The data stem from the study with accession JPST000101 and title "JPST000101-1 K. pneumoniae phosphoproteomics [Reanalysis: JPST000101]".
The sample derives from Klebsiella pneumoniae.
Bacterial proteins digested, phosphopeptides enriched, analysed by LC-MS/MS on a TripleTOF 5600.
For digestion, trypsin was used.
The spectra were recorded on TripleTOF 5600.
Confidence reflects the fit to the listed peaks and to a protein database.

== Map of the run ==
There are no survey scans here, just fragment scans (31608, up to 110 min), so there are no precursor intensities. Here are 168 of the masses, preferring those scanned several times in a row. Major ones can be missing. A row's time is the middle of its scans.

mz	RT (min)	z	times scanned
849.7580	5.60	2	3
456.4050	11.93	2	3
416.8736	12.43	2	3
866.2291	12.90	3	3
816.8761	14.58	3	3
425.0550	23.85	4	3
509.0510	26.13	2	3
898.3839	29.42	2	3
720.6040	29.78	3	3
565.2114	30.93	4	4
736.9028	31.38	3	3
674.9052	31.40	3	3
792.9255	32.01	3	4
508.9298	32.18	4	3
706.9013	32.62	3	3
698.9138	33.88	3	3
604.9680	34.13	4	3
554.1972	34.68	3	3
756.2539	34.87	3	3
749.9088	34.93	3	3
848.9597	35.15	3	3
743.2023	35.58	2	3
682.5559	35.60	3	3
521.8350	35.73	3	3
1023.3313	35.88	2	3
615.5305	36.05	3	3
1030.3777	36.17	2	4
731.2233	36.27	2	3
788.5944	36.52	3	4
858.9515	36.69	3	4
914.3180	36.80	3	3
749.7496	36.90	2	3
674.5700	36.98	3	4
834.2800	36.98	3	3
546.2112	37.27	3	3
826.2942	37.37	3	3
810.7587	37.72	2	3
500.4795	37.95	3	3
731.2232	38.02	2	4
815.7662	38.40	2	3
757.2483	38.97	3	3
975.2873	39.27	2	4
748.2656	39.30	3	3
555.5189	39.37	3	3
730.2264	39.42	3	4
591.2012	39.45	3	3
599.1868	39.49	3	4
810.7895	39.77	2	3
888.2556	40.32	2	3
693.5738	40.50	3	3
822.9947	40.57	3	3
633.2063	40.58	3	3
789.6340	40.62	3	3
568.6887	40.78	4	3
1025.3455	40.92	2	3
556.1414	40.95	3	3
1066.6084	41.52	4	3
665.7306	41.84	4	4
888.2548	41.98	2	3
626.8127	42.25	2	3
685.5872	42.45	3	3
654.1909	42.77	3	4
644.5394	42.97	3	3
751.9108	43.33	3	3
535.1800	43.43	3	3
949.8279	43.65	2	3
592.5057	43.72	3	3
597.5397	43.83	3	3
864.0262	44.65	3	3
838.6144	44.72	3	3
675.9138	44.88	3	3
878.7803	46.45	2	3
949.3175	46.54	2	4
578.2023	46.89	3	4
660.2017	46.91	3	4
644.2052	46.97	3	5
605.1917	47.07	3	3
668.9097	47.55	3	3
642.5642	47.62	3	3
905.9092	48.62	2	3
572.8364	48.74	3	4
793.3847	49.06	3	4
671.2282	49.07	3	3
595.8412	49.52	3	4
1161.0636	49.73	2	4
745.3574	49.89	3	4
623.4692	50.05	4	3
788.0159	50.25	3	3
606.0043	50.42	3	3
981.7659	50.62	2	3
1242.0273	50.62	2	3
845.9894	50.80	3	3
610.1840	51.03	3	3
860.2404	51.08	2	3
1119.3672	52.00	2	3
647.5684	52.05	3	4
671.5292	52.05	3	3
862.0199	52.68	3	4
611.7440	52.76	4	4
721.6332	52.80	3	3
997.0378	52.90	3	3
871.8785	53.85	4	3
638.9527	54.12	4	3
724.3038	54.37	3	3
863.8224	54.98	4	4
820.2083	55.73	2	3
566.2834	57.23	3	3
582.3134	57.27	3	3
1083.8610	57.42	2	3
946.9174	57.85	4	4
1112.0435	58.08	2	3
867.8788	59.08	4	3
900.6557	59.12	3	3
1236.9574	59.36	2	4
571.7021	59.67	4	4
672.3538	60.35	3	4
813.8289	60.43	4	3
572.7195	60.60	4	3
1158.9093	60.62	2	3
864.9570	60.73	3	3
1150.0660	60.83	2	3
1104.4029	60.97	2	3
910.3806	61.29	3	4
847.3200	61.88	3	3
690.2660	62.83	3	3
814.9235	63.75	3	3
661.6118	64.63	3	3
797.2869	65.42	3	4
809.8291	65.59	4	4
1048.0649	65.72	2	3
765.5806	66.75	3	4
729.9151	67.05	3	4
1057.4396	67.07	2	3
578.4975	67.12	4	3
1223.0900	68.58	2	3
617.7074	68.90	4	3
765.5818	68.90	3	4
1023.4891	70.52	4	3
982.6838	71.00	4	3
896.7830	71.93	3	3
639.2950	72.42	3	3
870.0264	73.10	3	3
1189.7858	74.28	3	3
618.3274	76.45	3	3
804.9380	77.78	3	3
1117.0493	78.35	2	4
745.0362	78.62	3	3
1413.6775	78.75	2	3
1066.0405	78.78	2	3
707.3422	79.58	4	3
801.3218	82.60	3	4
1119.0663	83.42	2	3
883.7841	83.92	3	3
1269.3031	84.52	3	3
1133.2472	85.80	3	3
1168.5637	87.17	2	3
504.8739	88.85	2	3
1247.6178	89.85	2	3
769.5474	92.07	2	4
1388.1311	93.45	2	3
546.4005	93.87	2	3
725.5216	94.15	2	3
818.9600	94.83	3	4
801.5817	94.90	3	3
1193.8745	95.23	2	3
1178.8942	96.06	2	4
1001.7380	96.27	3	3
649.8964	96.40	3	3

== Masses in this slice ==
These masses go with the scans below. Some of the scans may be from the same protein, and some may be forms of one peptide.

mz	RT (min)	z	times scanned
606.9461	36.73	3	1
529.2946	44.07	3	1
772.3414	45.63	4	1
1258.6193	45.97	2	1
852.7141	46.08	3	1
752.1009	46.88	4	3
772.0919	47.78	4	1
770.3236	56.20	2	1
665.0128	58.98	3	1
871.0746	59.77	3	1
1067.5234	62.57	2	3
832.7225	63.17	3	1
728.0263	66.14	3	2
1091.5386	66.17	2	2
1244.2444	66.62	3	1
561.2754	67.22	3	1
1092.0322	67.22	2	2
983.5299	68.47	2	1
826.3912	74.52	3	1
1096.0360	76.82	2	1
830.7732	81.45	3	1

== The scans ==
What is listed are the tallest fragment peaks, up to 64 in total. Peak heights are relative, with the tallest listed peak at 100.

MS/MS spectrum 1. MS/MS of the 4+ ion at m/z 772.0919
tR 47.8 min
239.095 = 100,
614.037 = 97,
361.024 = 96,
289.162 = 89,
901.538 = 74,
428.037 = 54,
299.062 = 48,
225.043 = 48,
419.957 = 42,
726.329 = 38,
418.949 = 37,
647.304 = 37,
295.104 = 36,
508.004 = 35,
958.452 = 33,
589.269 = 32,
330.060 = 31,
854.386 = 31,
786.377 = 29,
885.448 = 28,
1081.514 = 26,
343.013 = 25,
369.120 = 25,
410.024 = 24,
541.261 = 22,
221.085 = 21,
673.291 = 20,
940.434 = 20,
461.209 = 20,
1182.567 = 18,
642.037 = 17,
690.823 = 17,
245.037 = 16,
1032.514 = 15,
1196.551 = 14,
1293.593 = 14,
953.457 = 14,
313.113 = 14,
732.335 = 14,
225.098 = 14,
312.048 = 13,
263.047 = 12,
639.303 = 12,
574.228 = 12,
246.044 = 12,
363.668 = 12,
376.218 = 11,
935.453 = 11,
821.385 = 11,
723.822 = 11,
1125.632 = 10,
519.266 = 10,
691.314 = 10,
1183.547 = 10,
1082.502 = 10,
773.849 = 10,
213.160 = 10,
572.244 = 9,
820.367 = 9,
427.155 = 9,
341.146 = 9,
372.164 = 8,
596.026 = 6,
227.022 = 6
Candidate: VLSDSHFVFYNNTTS[Phospho]PDGAVQHQGDNR - 45%; or VLSDSHFVFYNNTT[Phospho]SPDGAVQHQGDNR - 35%; or VLSDSHFVFY[Phospho]NNTTSPDGAVQHQGDNR - 15%
These differ only in where the modification sits.
Source protein: Chemical-damaging agent resistance protein C (terE, A0A2U8T1Z9)
Matched peaks (first sequence):
b2: 213.160
y2: 289.162
internal PDGA: 341.146
y6++: 363.668
internal SDSH: 427.155
y4: 461.209
y10++: 541.261
y5-NH3: 572.244
y5: 589.269
y12++: 647.304
y6: 726.329
y14-H3PO4++: 732.335
b7: 786.377
y7: 854.386
b8: 885.448
y8-H2O: 935.453
y8: 953.457
b9: 1032.514
y10: 1081.514
y11: 1196.551
y12: 1293.593

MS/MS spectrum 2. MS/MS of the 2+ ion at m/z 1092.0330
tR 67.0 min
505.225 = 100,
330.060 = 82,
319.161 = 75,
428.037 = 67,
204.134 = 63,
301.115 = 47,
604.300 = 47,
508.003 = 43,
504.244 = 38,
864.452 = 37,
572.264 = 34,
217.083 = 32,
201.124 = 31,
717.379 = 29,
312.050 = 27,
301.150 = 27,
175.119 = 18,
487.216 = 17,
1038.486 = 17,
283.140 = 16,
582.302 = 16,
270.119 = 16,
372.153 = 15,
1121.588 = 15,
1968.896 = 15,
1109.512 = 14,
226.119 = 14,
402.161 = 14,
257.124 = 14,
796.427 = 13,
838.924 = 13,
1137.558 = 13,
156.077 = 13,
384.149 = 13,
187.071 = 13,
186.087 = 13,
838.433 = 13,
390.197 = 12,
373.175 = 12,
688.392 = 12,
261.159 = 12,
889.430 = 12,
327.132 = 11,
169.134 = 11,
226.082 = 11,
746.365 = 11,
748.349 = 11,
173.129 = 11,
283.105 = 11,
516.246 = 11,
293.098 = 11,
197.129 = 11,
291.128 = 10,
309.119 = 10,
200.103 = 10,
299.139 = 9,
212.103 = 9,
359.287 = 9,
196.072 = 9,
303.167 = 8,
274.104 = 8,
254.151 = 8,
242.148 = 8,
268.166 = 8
Candidate: VTDGQAFDLDASVFLVGEDGK - 99%
Source protein: Chemical-damaging agent resistance protein C (terE, A0A2U8T1Z9) (or a close relative)
Matched peaks:
a2: 173.129
b2: 201.124
y2: 204.134
internal GQA: 257.124
internal TDG: 274.104
internal DGQ: 301.115
y3-H2O: 301.150
y3: 319.161
internal DGQA: 372.153
b4: 373.175
internal TDGQ: 402.161
y5-H2O: 487.216
y5: 505.225
b6: 572.264
y6: 604.300
y7: 717.379
y8: 864.452
y11: 1121.588

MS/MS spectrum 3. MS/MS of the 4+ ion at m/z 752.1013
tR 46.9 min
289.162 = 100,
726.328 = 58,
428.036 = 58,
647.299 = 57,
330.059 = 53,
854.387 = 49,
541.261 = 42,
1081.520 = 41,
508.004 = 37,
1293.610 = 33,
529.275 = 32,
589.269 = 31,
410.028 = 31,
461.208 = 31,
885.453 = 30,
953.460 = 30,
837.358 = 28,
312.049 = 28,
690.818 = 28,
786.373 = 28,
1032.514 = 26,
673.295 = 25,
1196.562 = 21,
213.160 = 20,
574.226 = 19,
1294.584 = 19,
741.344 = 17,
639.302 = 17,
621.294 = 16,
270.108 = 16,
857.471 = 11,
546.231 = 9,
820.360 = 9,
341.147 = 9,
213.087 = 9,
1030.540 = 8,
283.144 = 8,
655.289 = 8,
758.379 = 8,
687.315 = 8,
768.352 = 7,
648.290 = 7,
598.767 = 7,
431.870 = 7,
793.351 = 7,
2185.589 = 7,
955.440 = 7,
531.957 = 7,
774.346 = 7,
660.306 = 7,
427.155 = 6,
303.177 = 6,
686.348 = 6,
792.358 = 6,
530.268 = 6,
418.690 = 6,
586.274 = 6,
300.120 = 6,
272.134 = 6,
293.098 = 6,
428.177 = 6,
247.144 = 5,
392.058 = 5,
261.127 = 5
Candidate: VLSDSHFVFYNNTTSPDGAVQHQGDNR - 99%
Source protein: Chemical-damaging agent resistance protein C (terE, A0A2U8T1Z9)
Matched peaks:
internal PD: 213.087
b2: 213.160
internal FV: 247.144
internal PDG: 270.108
y2-NH3: 272.134
y2: 289.162
internal SPD: 300.120
internal PDGA: 341.147
y7-H2O++: 418.690
internal SDSH: 427.155
y12+++: 431.870
y4: 461.208
y10++: 541.261
y5: 589.269
y11++: 598.767
b6-H2O: 621.294
b6: 639.302
y12++: 647.299
y13++: 690.818
y6: 726.328
y14++: 741.344
a7: 758.379
b7-H2O: 768.352
b7: 786.373
y7-NH3: 837.358
y7: 854.387
b8: 885.453
y8: 953.460
b9: 1032.514
y10: 1081.520
y11: 1196.562
y12: 1293.610

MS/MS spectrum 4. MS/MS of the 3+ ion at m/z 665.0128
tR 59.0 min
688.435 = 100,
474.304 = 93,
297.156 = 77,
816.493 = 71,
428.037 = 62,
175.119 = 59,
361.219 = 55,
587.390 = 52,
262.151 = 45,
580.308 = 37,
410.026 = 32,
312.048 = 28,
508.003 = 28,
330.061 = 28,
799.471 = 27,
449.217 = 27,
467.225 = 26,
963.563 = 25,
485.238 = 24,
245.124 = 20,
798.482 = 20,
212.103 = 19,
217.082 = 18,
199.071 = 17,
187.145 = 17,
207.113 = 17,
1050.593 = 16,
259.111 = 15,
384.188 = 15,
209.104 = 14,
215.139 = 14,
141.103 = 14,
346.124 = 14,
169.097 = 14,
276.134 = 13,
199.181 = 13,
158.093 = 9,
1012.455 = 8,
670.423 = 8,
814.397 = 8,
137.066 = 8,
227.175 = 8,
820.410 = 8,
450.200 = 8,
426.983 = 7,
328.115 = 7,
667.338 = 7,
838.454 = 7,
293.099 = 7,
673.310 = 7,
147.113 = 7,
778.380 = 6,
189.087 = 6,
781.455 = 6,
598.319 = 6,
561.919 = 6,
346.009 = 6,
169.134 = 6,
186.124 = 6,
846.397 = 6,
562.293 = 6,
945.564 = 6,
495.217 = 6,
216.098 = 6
Candidate: unknown

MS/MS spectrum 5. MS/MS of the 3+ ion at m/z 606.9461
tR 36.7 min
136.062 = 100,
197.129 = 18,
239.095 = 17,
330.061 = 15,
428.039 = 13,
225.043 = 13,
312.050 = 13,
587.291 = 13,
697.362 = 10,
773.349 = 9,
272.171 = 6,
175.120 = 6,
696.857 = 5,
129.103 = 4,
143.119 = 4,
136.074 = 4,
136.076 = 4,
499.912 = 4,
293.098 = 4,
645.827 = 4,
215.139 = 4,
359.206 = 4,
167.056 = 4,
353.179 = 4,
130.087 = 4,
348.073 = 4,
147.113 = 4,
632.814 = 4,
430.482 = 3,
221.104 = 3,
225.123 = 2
Candidate: ELQESFGGPTGENNSPR - 90%
Source protein: Chaperone protein DnaJ (dnaJ, A6T4F5)
Matched peaks:
y1: 175.120
a2: 215.139
b2-H2O: 225.123
y2: 272.171
b3-H2O: 353.179
y3: 359.206
y5: 587.291
y7: 773.349

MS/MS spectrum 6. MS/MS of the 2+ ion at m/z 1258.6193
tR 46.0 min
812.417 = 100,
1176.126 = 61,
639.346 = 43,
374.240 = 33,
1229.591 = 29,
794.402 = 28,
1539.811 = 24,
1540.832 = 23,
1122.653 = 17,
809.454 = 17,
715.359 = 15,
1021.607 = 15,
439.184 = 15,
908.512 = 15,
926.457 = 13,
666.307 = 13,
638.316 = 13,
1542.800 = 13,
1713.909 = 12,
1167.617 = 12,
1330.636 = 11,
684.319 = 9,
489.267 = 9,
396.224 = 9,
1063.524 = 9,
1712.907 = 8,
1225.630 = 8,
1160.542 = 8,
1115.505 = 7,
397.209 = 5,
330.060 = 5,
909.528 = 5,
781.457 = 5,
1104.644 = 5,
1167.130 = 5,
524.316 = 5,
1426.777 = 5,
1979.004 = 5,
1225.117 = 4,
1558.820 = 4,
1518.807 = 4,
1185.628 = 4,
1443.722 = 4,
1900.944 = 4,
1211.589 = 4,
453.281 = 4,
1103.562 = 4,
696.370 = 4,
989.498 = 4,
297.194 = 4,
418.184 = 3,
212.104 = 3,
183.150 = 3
Candidate: FDGPSLNNKVIYASNLSYQAGEK picked at isotope +1 - 55%; or GYVQAMHLAWLQEMAGRQSSPR - 15%; or something unlisted - 30%
Another sequence also explains some of the peaks.
Source protein: DUF1983 domain-containing protein (ETE75_20535, A0A483J030), if the peptide is right
Matched peaks (first sequence):
b11-H2O: 1167.617
b11: 1185.628
y12: 1330.636
y13: 1443.722
y14: 1542.800

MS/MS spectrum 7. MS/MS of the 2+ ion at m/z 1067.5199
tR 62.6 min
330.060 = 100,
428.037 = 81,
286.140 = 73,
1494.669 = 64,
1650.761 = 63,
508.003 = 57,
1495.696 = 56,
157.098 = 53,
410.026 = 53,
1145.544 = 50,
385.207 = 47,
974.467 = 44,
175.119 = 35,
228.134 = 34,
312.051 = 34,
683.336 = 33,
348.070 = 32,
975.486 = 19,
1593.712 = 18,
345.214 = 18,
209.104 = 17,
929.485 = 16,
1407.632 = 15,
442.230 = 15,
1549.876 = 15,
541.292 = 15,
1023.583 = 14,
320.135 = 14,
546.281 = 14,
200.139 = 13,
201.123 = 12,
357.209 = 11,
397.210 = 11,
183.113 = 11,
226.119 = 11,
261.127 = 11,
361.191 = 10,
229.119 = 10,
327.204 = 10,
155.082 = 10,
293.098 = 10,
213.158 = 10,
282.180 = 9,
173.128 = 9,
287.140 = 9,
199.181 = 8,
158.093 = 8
Candidate: GVEVVGVSFDSEFVHNAWR - 99%
Source protein: Alkyl hydroperoxide reductase protein C22 (H7U16_08805, A0A7X1LMG2)
Matched peaks:
b2: 157.098
y1-NH3: 158.093
y1: 175.119
b3: 286.140
a4: 357.209
y2: 361.191
b4: 385.207
b6: 541.292
y4: 546.281
y5: 683.336
y7: 929.485
y9: 1145.544
y11: 1407.632
y12: 1494.669
y14: 1650.761

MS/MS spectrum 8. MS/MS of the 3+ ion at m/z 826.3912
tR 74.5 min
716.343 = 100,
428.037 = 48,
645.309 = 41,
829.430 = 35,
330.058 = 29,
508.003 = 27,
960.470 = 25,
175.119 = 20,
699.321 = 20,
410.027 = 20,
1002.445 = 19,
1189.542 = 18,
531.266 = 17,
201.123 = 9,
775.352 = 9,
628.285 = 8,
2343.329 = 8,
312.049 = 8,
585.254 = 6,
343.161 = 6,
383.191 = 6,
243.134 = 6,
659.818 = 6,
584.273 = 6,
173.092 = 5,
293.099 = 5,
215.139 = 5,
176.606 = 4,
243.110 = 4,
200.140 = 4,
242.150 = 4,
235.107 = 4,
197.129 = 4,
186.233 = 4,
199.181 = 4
Candidate: ATSSDLAEIESALNDMIANNQNR - 90%
Source protein: D-galactonate utilization transcriptional regulator DgoR (dgoR, A0AAX1JQI6)
Matched peaks:
b2: 173.092
y1: 175.119
internal EI-CO: 215.139
internal NQ: 243.110
internal EI: 243.134
internal LND: 343.161
y4: 531.266
y5: 645.309
y6-NH3: 699.321
y6: 716.343
b8: 775.352
y7: 829.430
y8: 960.470
y10: 1189.542

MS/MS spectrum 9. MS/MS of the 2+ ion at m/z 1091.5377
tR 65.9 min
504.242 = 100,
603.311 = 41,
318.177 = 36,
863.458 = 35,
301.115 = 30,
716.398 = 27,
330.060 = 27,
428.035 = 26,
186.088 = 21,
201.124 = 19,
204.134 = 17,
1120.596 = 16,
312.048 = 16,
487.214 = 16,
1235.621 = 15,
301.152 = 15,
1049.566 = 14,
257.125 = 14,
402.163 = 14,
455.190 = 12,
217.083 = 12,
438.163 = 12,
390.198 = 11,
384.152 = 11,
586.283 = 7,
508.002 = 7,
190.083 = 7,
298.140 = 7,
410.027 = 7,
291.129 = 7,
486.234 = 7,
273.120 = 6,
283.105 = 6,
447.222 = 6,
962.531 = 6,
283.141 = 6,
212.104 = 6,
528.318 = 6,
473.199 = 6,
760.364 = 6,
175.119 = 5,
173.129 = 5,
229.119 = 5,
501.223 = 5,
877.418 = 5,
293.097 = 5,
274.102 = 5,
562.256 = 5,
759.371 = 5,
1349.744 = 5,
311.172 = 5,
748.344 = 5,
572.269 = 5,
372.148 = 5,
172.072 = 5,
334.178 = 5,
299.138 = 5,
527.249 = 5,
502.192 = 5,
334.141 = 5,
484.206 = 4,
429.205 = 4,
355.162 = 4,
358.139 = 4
Candidate: VTDGQAFDLDASVFLVGENGK - 99%
Source protein: Chemical-damaging agent resistance protein C (terE, A0A2U8T1Z9)
Matched peaks:
internal NG: 172.072
a2: 173.129
internal GQ: 186.088
b2: 201.124
y2: 204.134
internal TD: 217.083
internal DL: 229.119
internal GQA: 257.125
internal TDG: 274.102
b3-H2O: 298.140
internal DGQ: 301.115
y3-NH3: 301.152
y3: 318.177
internal AFD: 334.141
internal SVF: 334.178
b4-H2O: 355.162
internal TDGQ: 402.163
y4-H2O: 429.205
y4: 447.222
b5-NH3: 484.206
y5-H2O: 486.234
y5-NH3: 487.214
b5: 501.223
y5: 504.242
b6: 572.269
y6-NH3: 586.283
y6: 603.311
y7: 716.398
y8: 863.458
y9: 962.531
y10: 1049.566
y11: 1120.596
y12: 1235.621

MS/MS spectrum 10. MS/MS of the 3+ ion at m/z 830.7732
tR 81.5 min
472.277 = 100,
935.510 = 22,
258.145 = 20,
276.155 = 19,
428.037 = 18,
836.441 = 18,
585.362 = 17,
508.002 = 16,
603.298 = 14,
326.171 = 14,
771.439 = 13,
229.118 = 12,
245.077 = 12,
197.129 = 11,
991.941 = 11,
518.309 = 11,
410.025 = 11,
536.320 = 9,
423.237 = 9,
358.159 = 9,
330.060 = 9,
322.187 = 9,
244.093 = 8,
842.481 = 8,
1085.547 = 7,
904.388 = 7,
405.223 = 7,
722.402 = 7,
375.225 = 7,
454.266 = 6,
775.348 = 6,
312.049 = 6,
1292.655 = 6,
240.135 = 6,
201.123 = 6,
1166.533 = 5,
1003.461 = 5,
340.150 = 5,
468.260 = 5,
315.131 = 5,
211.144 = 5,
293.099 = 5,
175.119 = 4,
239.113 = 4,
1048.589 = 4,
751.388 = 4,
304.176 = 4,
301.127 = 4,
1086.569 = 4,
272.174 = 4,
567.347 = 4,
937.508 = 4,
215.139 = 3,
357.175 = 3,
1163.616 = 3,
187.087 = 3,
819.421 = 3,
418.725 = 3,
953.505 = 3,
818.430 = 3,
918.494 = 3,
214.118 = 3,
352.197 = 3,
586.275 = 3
Candidate: AIHTLWNVLDELDQAWLPVEK - 99%
Source protein: 2,3-bisphosphoglycerate-dependent phosphoglycerate mutase (gpmA, A6T6I3)
Matched peaks:
internal PV: 197.129
internal LD-CO: 201.123
internal LP: 211.144
internal NV: 214.118
internal TL: 215.139
internal LD: 229.118
internal HT: 239.113
internal DQ: 244.093
internal DE: 245.077
y2-H2O: 258.145
y2: 276.155
internal WN: 301.127
b3-H2O: 304.176
internal DQA: 315.131
b3: 322.187
internal PVE: 326.171
internal LDE-H2O: 340.150
internal IHT: 352.197
internal LDQ: 357.175
internal LDE: 358.159
y3: 375.225
b4-H2O: 405.223
b7++: 418.725
b4: 423.237
y4-H2O: 454.266
b8++: 468.260
y4: 472.277
b5-H2O: 518.309
b5: 536.320
y5-H2O: 567.347
y5: 585.362
b6: 722.402
y6: 771.439
b7-H2O: 818.430
b7-NH3: 819.421
b7: 836.441
y7: 842.481
b8-NH3: 918.494
b8: 935.510
y8-NH3: 953.505
b9: 1048.589
y9: 1085.547
b10: 1163.616
b11: 1292.655

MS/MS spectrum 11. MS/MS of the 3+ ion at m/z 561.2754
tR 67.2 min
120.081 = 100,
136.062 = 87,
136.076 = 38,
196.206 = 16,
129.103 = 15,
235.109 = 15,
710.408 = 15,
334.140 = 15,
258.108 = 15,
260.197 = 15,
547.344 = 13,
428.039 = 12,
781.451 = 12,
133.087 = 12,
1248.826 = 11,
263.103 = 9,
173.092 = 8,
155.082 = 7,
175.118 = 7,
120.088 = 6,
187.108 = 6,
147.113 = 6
Candidate: AEGFSFDFAYTSVLK - 90%
Source protein: 2,3-bisphosphoglycerate-dependent phosphoglycerate mutase (gpmA, A6T6I3)
Matched peaks:
imm F: 120.081
y1-H2O: 129.103
imm Y: 136.076
y1: 147.113
a2: 173.092
internal SV: 187.108
internal FS: 235.109
b3: 258.108
y2: 260.197
internal FD: 263.103
internal EGF: 334.140
y5: 547.344
y6: 710.408
y7: 781.451

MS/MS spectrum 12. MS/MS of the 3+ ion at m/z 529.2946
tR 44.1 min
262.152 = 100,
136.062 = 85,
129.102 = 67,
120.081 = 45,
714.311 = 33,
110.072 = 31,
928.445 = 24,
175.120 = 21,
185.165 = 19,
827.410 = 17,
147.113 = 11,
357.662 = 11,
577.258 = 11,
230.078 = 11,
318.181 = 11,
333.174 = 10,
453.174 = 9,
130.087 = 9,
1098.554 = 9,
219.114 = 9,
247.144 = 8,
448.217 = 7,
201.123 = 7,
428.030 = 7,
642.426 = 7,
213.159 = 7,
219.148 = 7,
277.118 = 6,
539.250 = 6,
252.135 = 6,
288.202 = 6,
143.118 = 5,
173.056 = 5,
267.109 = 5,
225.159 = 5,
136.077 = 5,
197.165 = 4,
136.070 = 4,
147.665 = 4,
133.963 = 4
Candidate: KLVFAVTIHEADSR - 99%
Source protein: Chemical-damaging agent resistance protein C (terE, A0A2U8T1Z9)
Matched peaks:
imm H: 110.072
imm F: 120.081
y1: 175.120
internal LV-CO: 185.165
internal VT: 201.123
internal LV: 213.159
internal FA: 219.114
internal VF-CO: 219.148
b2-NH3: 225.159
internal VF: 247.144
y2: 262.152
internal HE: 267.109
internal VFA: 318.181
y6++: 357.662
y4: 448.217
internal HEAD: 453.174
y5: 577.258
y6: 714.311
y7: 827.410
y8: 928.445
y10: 1098.554

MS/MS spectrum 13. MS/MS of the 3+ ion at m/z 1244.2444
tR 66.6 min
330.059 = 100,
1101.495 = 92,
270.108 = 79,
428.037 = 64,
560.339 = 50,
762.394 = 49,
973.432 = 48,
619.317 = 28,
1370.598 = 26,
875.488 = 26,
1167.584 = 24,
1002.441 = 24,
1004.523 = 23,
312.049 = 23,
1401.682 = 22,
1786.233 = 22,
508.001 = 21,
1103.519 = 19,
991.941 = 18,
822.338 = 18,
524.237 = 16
Candidate: VVSSNHADYQPGDWVLGYSGWQDYELSDGSGLVK picked at isotope +2 - 55%; or something unlisted - 45%
Source protein: NADP-dependent oxidoreductase (LS45_10480, A0AAW3G3E8), if the peptide is right
Matched peaks:
internal PGD: 270.108
y6: 560.339
y8: 762.394
y9: 875.488
b9: 973.432
y10: 1004.523
b10: 1101.495
y11: 1167.584
b13: 1370.598

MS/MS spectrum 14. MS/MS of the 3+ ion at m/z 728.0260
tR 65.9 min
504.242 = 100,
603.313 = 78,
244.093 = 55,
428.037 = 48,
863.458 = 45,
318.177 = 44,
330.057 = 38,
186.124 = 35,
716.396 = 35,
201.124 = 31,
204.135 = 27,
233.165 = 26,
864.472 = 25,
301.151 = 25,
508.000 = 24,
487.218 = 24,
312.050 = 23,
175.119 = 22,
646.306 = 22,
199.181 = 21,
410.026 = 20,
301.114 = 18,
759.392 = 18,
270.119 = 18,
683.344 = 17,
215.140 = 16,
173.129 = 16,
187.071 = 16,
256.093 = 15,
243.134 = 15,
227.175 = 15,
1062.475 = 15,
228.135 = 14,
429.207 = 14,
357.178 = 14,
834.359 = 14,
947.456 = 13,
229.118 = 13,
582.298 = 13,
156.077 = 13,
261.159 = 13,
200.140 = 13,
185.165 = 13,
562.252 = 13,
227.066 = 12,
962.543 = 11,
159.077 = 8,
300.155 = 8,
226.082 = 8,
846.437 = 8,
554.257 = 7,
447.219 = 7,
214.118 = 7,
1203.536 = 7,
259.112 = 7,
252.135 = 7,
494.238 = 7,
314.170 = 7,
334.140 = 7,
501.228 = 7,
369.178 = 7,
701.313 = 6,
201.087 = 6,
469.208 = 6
The same neutral mass as scan 9, at another charge and at about the same time. Recurring here: that scan's y2, y3, y4, y5, y6, y7, y8 and y9.
Candidate: VTDGQAFDLDASVFLVGENGK - 99%
Source protein: Chemical-damaging agent resistance protein C (terE, A0A2U8T1Z9)
Matched peaks:
internal AS: 159.077
a2: 173.129
y2-H2O: 186.124
internal DA: 187.071
b2: 201.124
y2: 204.135
internal EN-H2O: 226.082
internal DL: 229.118
internal FL-CO: 233.165
internal EN: 244.093
internal FL: 261.159
internal LDA: 300.155
internal DGQ: 301.114
y3-NH3: 301.151
y3: 318.177
internal AFD: 334.140
y4-H2O: 429.207
y4: 447.219
y5-NH3: 487.218
b5: 501.228
y5: 504.242
b6-H2O: 554.257
y6: 603.313
b7-H2O: 701.313
y7: 716.396
b8: 834.359
y8-NH3: 846.437
y8: 863.458
b9: 947.456
y9: 962.543
b10: 1062.475
b12-NH3: 1203.536

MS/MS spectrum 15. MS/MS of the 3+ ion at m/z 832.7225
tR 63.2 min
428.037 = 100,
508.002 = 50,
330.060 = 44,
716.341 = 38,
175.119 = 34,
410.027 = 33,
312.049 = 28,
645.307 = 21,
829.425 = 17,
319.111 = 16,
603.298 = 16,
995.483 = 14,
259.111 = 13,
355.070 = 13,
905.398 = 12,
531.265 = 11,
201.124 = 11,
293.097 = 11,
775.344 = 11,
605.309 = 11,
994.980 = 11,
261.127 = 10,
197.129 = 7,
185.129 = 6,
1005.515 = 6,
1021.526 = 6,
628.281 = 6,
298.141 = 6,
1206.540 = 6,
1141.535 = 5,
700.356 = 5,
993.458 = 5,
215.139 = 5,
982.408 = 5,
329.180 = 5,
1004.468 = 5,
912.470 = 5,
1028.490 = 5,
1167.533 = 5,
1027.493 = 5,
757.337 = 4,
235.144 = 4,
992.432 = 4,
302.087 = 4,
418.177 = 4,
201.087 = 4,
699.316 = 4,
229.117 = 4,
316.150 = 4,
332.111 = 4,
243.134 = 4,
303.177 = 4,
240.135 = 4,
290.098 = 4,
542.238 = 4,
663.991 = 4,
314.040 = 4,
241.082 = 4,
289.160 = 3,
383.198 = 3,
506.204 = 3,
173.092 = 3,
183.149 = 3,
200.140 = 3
Candidate: ATSSDLAEIESALN[Deamidated]DM[Oxidation]IANNQNR picked at isotope +2 - 45%; or ATSSDLAEIESALNDM[Oxidation]IANNQNR picked at isotope +3 - 45%
The extra dalton could be deamidation or an isotope peak.
Source protein: D-galactonate utilization transcriptional regulator DgoR (dgoR, A0AAX1JQI6)
Matched peaks (first sequence):
b2: 173.092
y1: 175.119
y2: 289.160
internal SSD: 290.098
internal SDL-H2O: 298.141
internal SDL: 316.150
y4: 531.265
b7-H2O: 628.281
y5: 645.307
y6-NH3: 699.316
y6: 716.341
b8-H2O: 757.337
b8: 775.344
y7: 829.425
y8-CH4SO: 912.470
y9-CH4SO: 1027.493
y9-CH4SO M+1: 1028.490
y10: 1206.540

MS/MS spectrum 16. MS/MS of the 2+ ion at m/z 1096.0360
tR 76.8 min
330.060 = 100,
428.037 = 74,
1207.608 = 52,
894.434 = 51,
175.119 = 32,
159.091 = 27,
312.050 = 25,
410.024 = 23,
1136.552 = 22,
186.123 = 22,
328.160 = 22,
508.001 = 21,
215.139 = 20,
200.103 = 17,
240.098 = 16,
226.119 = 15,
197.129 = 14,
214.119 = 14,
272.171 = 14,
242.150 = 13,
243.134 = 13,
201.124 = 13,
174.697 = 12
Candidate: AQQLWDELAEISGEAVFER - 90%
Source protein: FAD-dependent oxidoreductase (FZ928_11895, A0A5C2LLH5)
Matched peaks:
imm W: 159.091
y1: 175.119
b2: 200.103
b3: 328.160
y8: 894.434
y10: 1136.552
y11: 1207.608

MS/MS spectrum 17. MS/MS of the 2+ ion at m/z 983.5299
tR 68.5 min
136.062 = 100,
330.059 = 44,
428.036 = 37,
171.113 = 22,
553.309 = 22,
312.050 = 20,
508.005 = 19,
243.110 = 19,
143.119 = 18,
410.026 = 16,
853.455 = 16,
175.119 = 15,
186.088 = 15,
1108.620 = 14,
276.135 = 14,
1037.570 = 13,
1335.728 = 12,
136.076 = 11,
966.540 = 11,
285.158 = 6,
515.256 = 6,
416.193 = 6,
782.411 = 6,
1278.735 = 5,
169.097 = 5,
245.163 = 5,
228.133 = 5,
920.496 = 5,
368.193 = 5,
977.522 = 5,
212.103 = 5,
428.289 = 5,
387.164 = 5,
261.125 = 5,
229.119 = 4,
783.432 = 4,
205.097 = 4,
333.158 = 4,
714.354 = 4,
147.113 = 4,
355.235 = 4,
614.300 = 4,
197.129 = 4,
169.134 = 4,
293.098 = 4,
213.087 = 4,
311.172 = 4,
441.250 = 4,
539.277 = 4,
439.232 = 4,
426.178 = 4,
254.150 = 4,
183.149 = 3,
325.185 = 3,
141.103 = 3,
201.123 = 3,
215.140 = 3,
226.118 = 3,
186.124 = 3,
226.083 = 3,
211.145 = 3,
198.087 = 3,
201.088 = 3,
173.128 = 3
Candidate: AVGQGFAGGLAALATQHGINI - 99%
Source protein: Chemical-damaging agent resistance protein C (terE, A0A2U8T1Z9)
Matched peaks:
a2: 143.119
b2: 171.113
internal AGG: 186.088
b3: 228.133
y2-NH3: 229.119
internal GQG: 243.110
internal GFA: 276.135
internal VGQ: 285.158
internal QGF: 333.158
y5: 553.309
b7-NH3: 614.300
y7: 782.411
y8: 853.455
y9: 966.540
y10: 1037.570
y11: 1108.620
y13: 1278.735
y14: 1335.728

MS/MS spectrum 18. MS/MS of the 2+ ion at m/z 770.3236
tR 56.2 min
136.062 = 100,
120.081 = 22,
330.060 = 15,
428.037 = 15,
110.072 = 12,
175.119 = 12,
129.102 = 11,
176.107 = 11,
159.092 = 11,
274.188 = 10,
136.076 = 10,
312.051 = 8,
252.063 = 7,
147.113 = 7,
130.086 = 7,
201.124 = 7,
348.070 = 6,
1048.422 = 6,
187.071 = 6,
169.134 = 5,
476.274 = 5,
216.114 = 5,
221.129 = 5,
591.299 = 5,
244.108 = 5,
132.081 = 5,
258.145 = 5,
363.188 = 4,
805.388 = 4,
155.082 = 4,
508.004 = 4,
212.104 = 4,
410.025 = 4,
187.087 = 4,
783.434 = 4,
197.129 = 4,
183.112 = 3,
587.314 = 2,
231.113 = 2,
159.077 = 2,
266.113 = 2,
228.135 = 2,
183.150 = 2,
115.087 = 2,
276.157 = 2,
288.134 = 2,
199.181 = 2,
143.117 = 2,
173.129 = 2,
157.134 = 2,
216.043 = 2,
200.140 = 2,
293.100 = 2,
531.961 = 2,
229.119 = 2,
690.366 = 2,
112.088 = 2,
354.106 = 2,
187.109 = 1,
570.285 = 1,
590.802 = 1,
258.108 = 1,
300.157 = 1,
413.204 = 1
Candidate: FTGWY[Phospho]DVDLSEK - 95%
Source protein: 2,3-bisphosphoglycerate-dependent phosphoglycerate mutase (gpmA, A6T6I3)
Matched peaks:
imm F: 120.081
y1-H2O: 129.102
y1-NH3: 130.086
imm Y: 136.076
y1: 147.113
imm W: 159.092
imm Y(ph): 216.043
a2: 221.129
b2-H2O: 231.113
y2-H2O: 258.145
y2: 276.157
b3-H2O: 288.134
y3: 363.188
y4: 476.274
y5: 591.299
y6: 690.366
y7: 805.388
y8: 1048.422

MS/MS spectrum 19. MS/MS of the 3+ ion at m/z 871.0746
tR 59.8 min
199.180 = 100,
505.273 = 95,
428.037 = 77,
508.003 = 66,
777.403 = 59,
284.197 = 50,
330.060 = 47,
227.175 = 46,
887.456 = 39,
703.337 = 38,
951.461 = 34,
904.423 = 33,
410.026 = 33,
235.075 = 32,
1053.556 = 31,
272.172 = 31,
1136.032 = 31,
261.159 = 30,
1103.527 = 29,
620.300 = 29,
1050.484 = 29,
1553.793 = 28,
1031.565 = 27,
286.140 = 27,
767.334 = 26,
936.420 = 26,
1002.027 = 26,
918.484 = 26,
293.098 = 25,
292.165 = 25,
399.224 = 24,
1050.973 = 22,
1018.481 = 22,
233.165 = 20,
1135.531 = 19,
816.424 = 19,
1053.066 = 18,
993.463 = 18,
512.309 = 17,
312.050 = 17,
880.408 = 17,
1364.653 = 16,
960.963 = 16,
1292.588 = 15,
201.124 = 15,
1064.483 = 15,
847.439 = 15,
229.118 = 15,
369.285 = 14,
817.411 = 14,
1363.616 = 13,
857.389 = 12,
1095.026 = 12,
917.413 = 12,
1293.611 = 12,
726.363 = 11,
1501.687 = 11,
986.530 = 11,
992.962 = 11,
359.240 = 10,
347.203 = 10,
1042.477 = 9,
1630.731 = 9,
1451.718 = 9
Candidate: SM[Oxidation]IGENAFLEHAEVFGNYYGTSR picked at isotope +3 - 55%; or something unlisted - 45%
Source protein: Guanylate kinase (gmk, A0A0J4XEH1), if the peptide is right
Matched peaks:
b2: 235.075
y8: 917.413
y9: 1064.483
y11: 1292.588

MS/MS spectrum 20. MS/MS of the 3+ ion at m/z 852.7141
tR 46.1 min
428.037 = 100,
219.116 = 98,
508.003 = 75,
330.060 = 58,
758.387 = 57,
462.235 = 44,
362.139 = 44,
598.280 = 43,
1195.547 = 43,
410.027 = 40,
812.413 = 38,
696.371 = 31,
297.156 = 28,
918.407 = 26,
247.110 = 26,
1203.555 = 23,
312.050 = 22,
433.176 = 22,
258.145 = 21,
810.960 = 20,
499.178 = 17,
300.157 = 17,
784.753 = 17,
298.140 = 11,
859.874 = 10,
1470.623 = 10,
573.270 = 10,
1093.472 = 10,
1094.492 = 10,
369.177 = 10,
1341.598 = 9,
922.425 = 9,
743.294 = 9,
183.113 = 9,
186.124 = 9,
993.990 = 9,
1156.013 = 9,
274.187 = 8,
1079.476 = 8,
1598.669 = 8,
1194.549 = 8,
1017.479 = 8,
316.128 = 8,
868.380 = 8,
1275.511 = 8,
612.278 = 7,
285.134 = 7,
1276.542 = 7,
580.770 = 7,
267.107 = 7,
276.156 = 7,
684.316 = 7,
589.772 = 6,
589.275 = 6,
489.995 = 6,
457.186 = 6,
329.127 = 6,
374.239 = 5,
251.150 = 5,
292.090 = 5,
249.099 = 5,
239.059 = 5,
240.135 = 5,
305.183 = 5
Candidate: M[Oxidation]VDALQFHEEHGEVC[Carbamidomethyl]PAQWEK - 99%
Source protein: Alkyl hydroperoxide reductase protein C22 (H7U16_08805, A0A7X1LMG2)
Matched peaks:
b2-CH4SO: 183.113
a2: 219.116
b2: 247.110
y2-H2O: 258.145
y2: 276.156
internal PAQ: 297.156
b3-CH4SO: 298.140
internal DAL: 300.157
internal C[Carbamidomethyl]PA: 329.127
b3: 362.139
b4-CH4SO: 369.177
b4: 433.176
internal C[Carbamidomethyl]PAQ: 457.186
y3: 462.235
y4-NH3: 573.270
internal PAQWE: 612.278
y6: 758.387
y14-NH3++: 859.874
y14++: 868.380
y7: 918.407
y8: 1017.479
y10: 1203.555
y13: 1598.669

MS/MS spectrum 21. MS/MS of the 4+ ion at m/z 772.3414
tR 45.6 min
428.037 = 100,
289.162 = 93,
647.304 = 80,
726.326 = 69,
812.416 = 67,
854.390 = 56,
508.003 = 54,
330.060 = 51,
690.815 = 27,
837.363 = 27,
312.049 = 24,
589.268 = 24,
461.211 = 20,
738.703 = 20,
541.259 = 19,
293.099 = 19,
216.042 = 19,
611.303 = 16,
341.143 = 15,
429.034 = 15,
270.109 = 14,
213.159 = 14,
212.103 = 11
Candidate: VLSDS[Phospho]HFVFYNNTTSPDGAVQHQGDNR picked at isotope +1 - 30%; or VLS[Phospho]DSHFVFYNNTTSPDGAVQHQGDNR picked at isotope +1 - 30%; or VLSDSHFVFY[Phospho]NNTTSPDGAVQHQGDNR picked at isotope +1 - 10%; or something unlisted - 30%
These differ only in where the modification sits.
Source protein: Chemical-damaging agent resistance protein C (terE, A0A2U8T1Z9), if the peptide is right
Matched peaks (first sequence):
b2: 213.159
internal PDG: 270.109
y2: 289.162
internal PDGA: 341.143
y4: 461.211
y10++: 541.259
y5: 589.268
y12++: 647.304
y13++: 690.815
y6: 726.326
y7-NH3: 837.363
y7: 854.390

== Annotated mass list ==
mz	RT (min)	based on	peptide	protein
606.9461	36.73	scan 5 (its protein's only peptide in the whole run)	ELQESFGGPTGENNSPR	dnaJ (rests on one peptide)
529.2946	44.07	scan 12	KLVFAVTIHEADSR	terE
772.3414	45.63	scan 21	VLSDS[Phospho]HFVFYNNTTSPDGAVQHQGDNR picked at isotope +1 (only a guess)	terE, if the peptide is right
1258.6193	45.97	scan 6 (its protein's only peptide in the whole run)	FDGPSLNNKVIYASNLSYQAGEK picked at isotope +1 (uncertain)	DUF1983 domain-containing protein (A0A483J030), if the peptide is right (rests on one peptide)
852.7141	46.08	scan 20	M[Oxidation]VDALQFHEEHGEVC[Carbamidomethyl]PAQWEK	Alkyl hydroperoxide reductase protein C22 (A0A7X1LMG2)
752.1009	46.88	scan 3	VLSDSHFVFYNNTTSPDGAVQHQGDNR	terE
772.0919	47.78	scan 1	VLSDSHFVFYNNTTS[Phospho]PDGAVQHQGDNR (site uncertain)	terE
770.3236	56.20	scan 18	FTGWY[Phospho]DVDLSEK	gpmA
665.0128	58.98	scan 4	unknown	-
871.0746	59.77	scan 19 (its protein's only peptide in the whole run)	SM[Oxidation]IGENAFLEHAEVFGNYYGTSR picked at isotope +3 (uncertain)	gmk, if the peptide is right (rests on one peptide)
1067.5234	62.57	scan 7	GVEVVGVSFDSEFVHNAWR	Alkyl hydroperoxide reductase protein C22 (A0A7X1LMG2)
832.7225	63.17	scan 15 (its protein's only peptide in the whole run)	ATSSDLAEIESALN[Deamidated]DM[Oxidation]IANNQNR picked at isotope +2 (uncertain)	dgoR (rests on one peptide)
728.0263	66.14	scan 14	VTDGQAFDLDASVFLVGENGK	terE
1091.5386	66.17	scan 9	VTDGQAFDLDASVFLVGENGK	terE
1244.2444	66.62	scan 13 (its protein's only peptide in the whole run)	VVSSNHADYQPGDWVLGYSGWQDYELSDGSGLVK picked at isotope +2 (uncertain)	NADP-dependent oxidoreductase (A0AAW3G3E8), if the peptide is right (rests on one peptide)
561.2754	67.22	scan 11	AEGFSFDFAYTSVLK	gpmA
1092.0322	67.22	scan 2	VTDGQAFDLDASVFLVGEDGK	terE (or a close relative)
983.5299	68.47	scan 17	AVGQGFAGGLAALATQHGINI	terE
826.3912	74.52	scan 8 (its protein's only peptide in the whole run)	ATSSDLAEIESALNDMIANNQNR	dgoR (rests on one peptide)
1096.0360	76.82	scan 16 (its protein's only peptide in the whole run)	AQQLWDELAEISGEAVFER	FAD-dependent oxidoreductase (A0A5C2LLH5) (rests on one peptide)
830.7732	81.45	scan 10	AIHTLWNVLDELDQAWLPVEK	gpmA

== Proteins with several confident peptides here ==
- Scans 1, 2, 3, 9, 12, 14 and 17: 5 peptides of Chemical-damaging agent resistance protein C (terE, A0A2U8T1Z9). These scans cover residues 33-80, 104-117 and 171-191 of its 191 residues. 1 of the peptides could also come from a close relative. Scan 21 may belong here too.
- Scans 7 and 20: 2 peptides of Alkyl hydroperoxide reductase protein C22 (H7U16_08805, A0A7X1LMG2). These scans cover residues 68-86 and 157-177 of its 200 residues.
- Scans 10, 11 and 18: 3 peptides of 2,3-bisphosphoglycerate-dependent phosphoglycerate mutase (gpmA, A6T6I3). These scans cover residues 22-33, 47-61 and 63-83 of its 250 residues.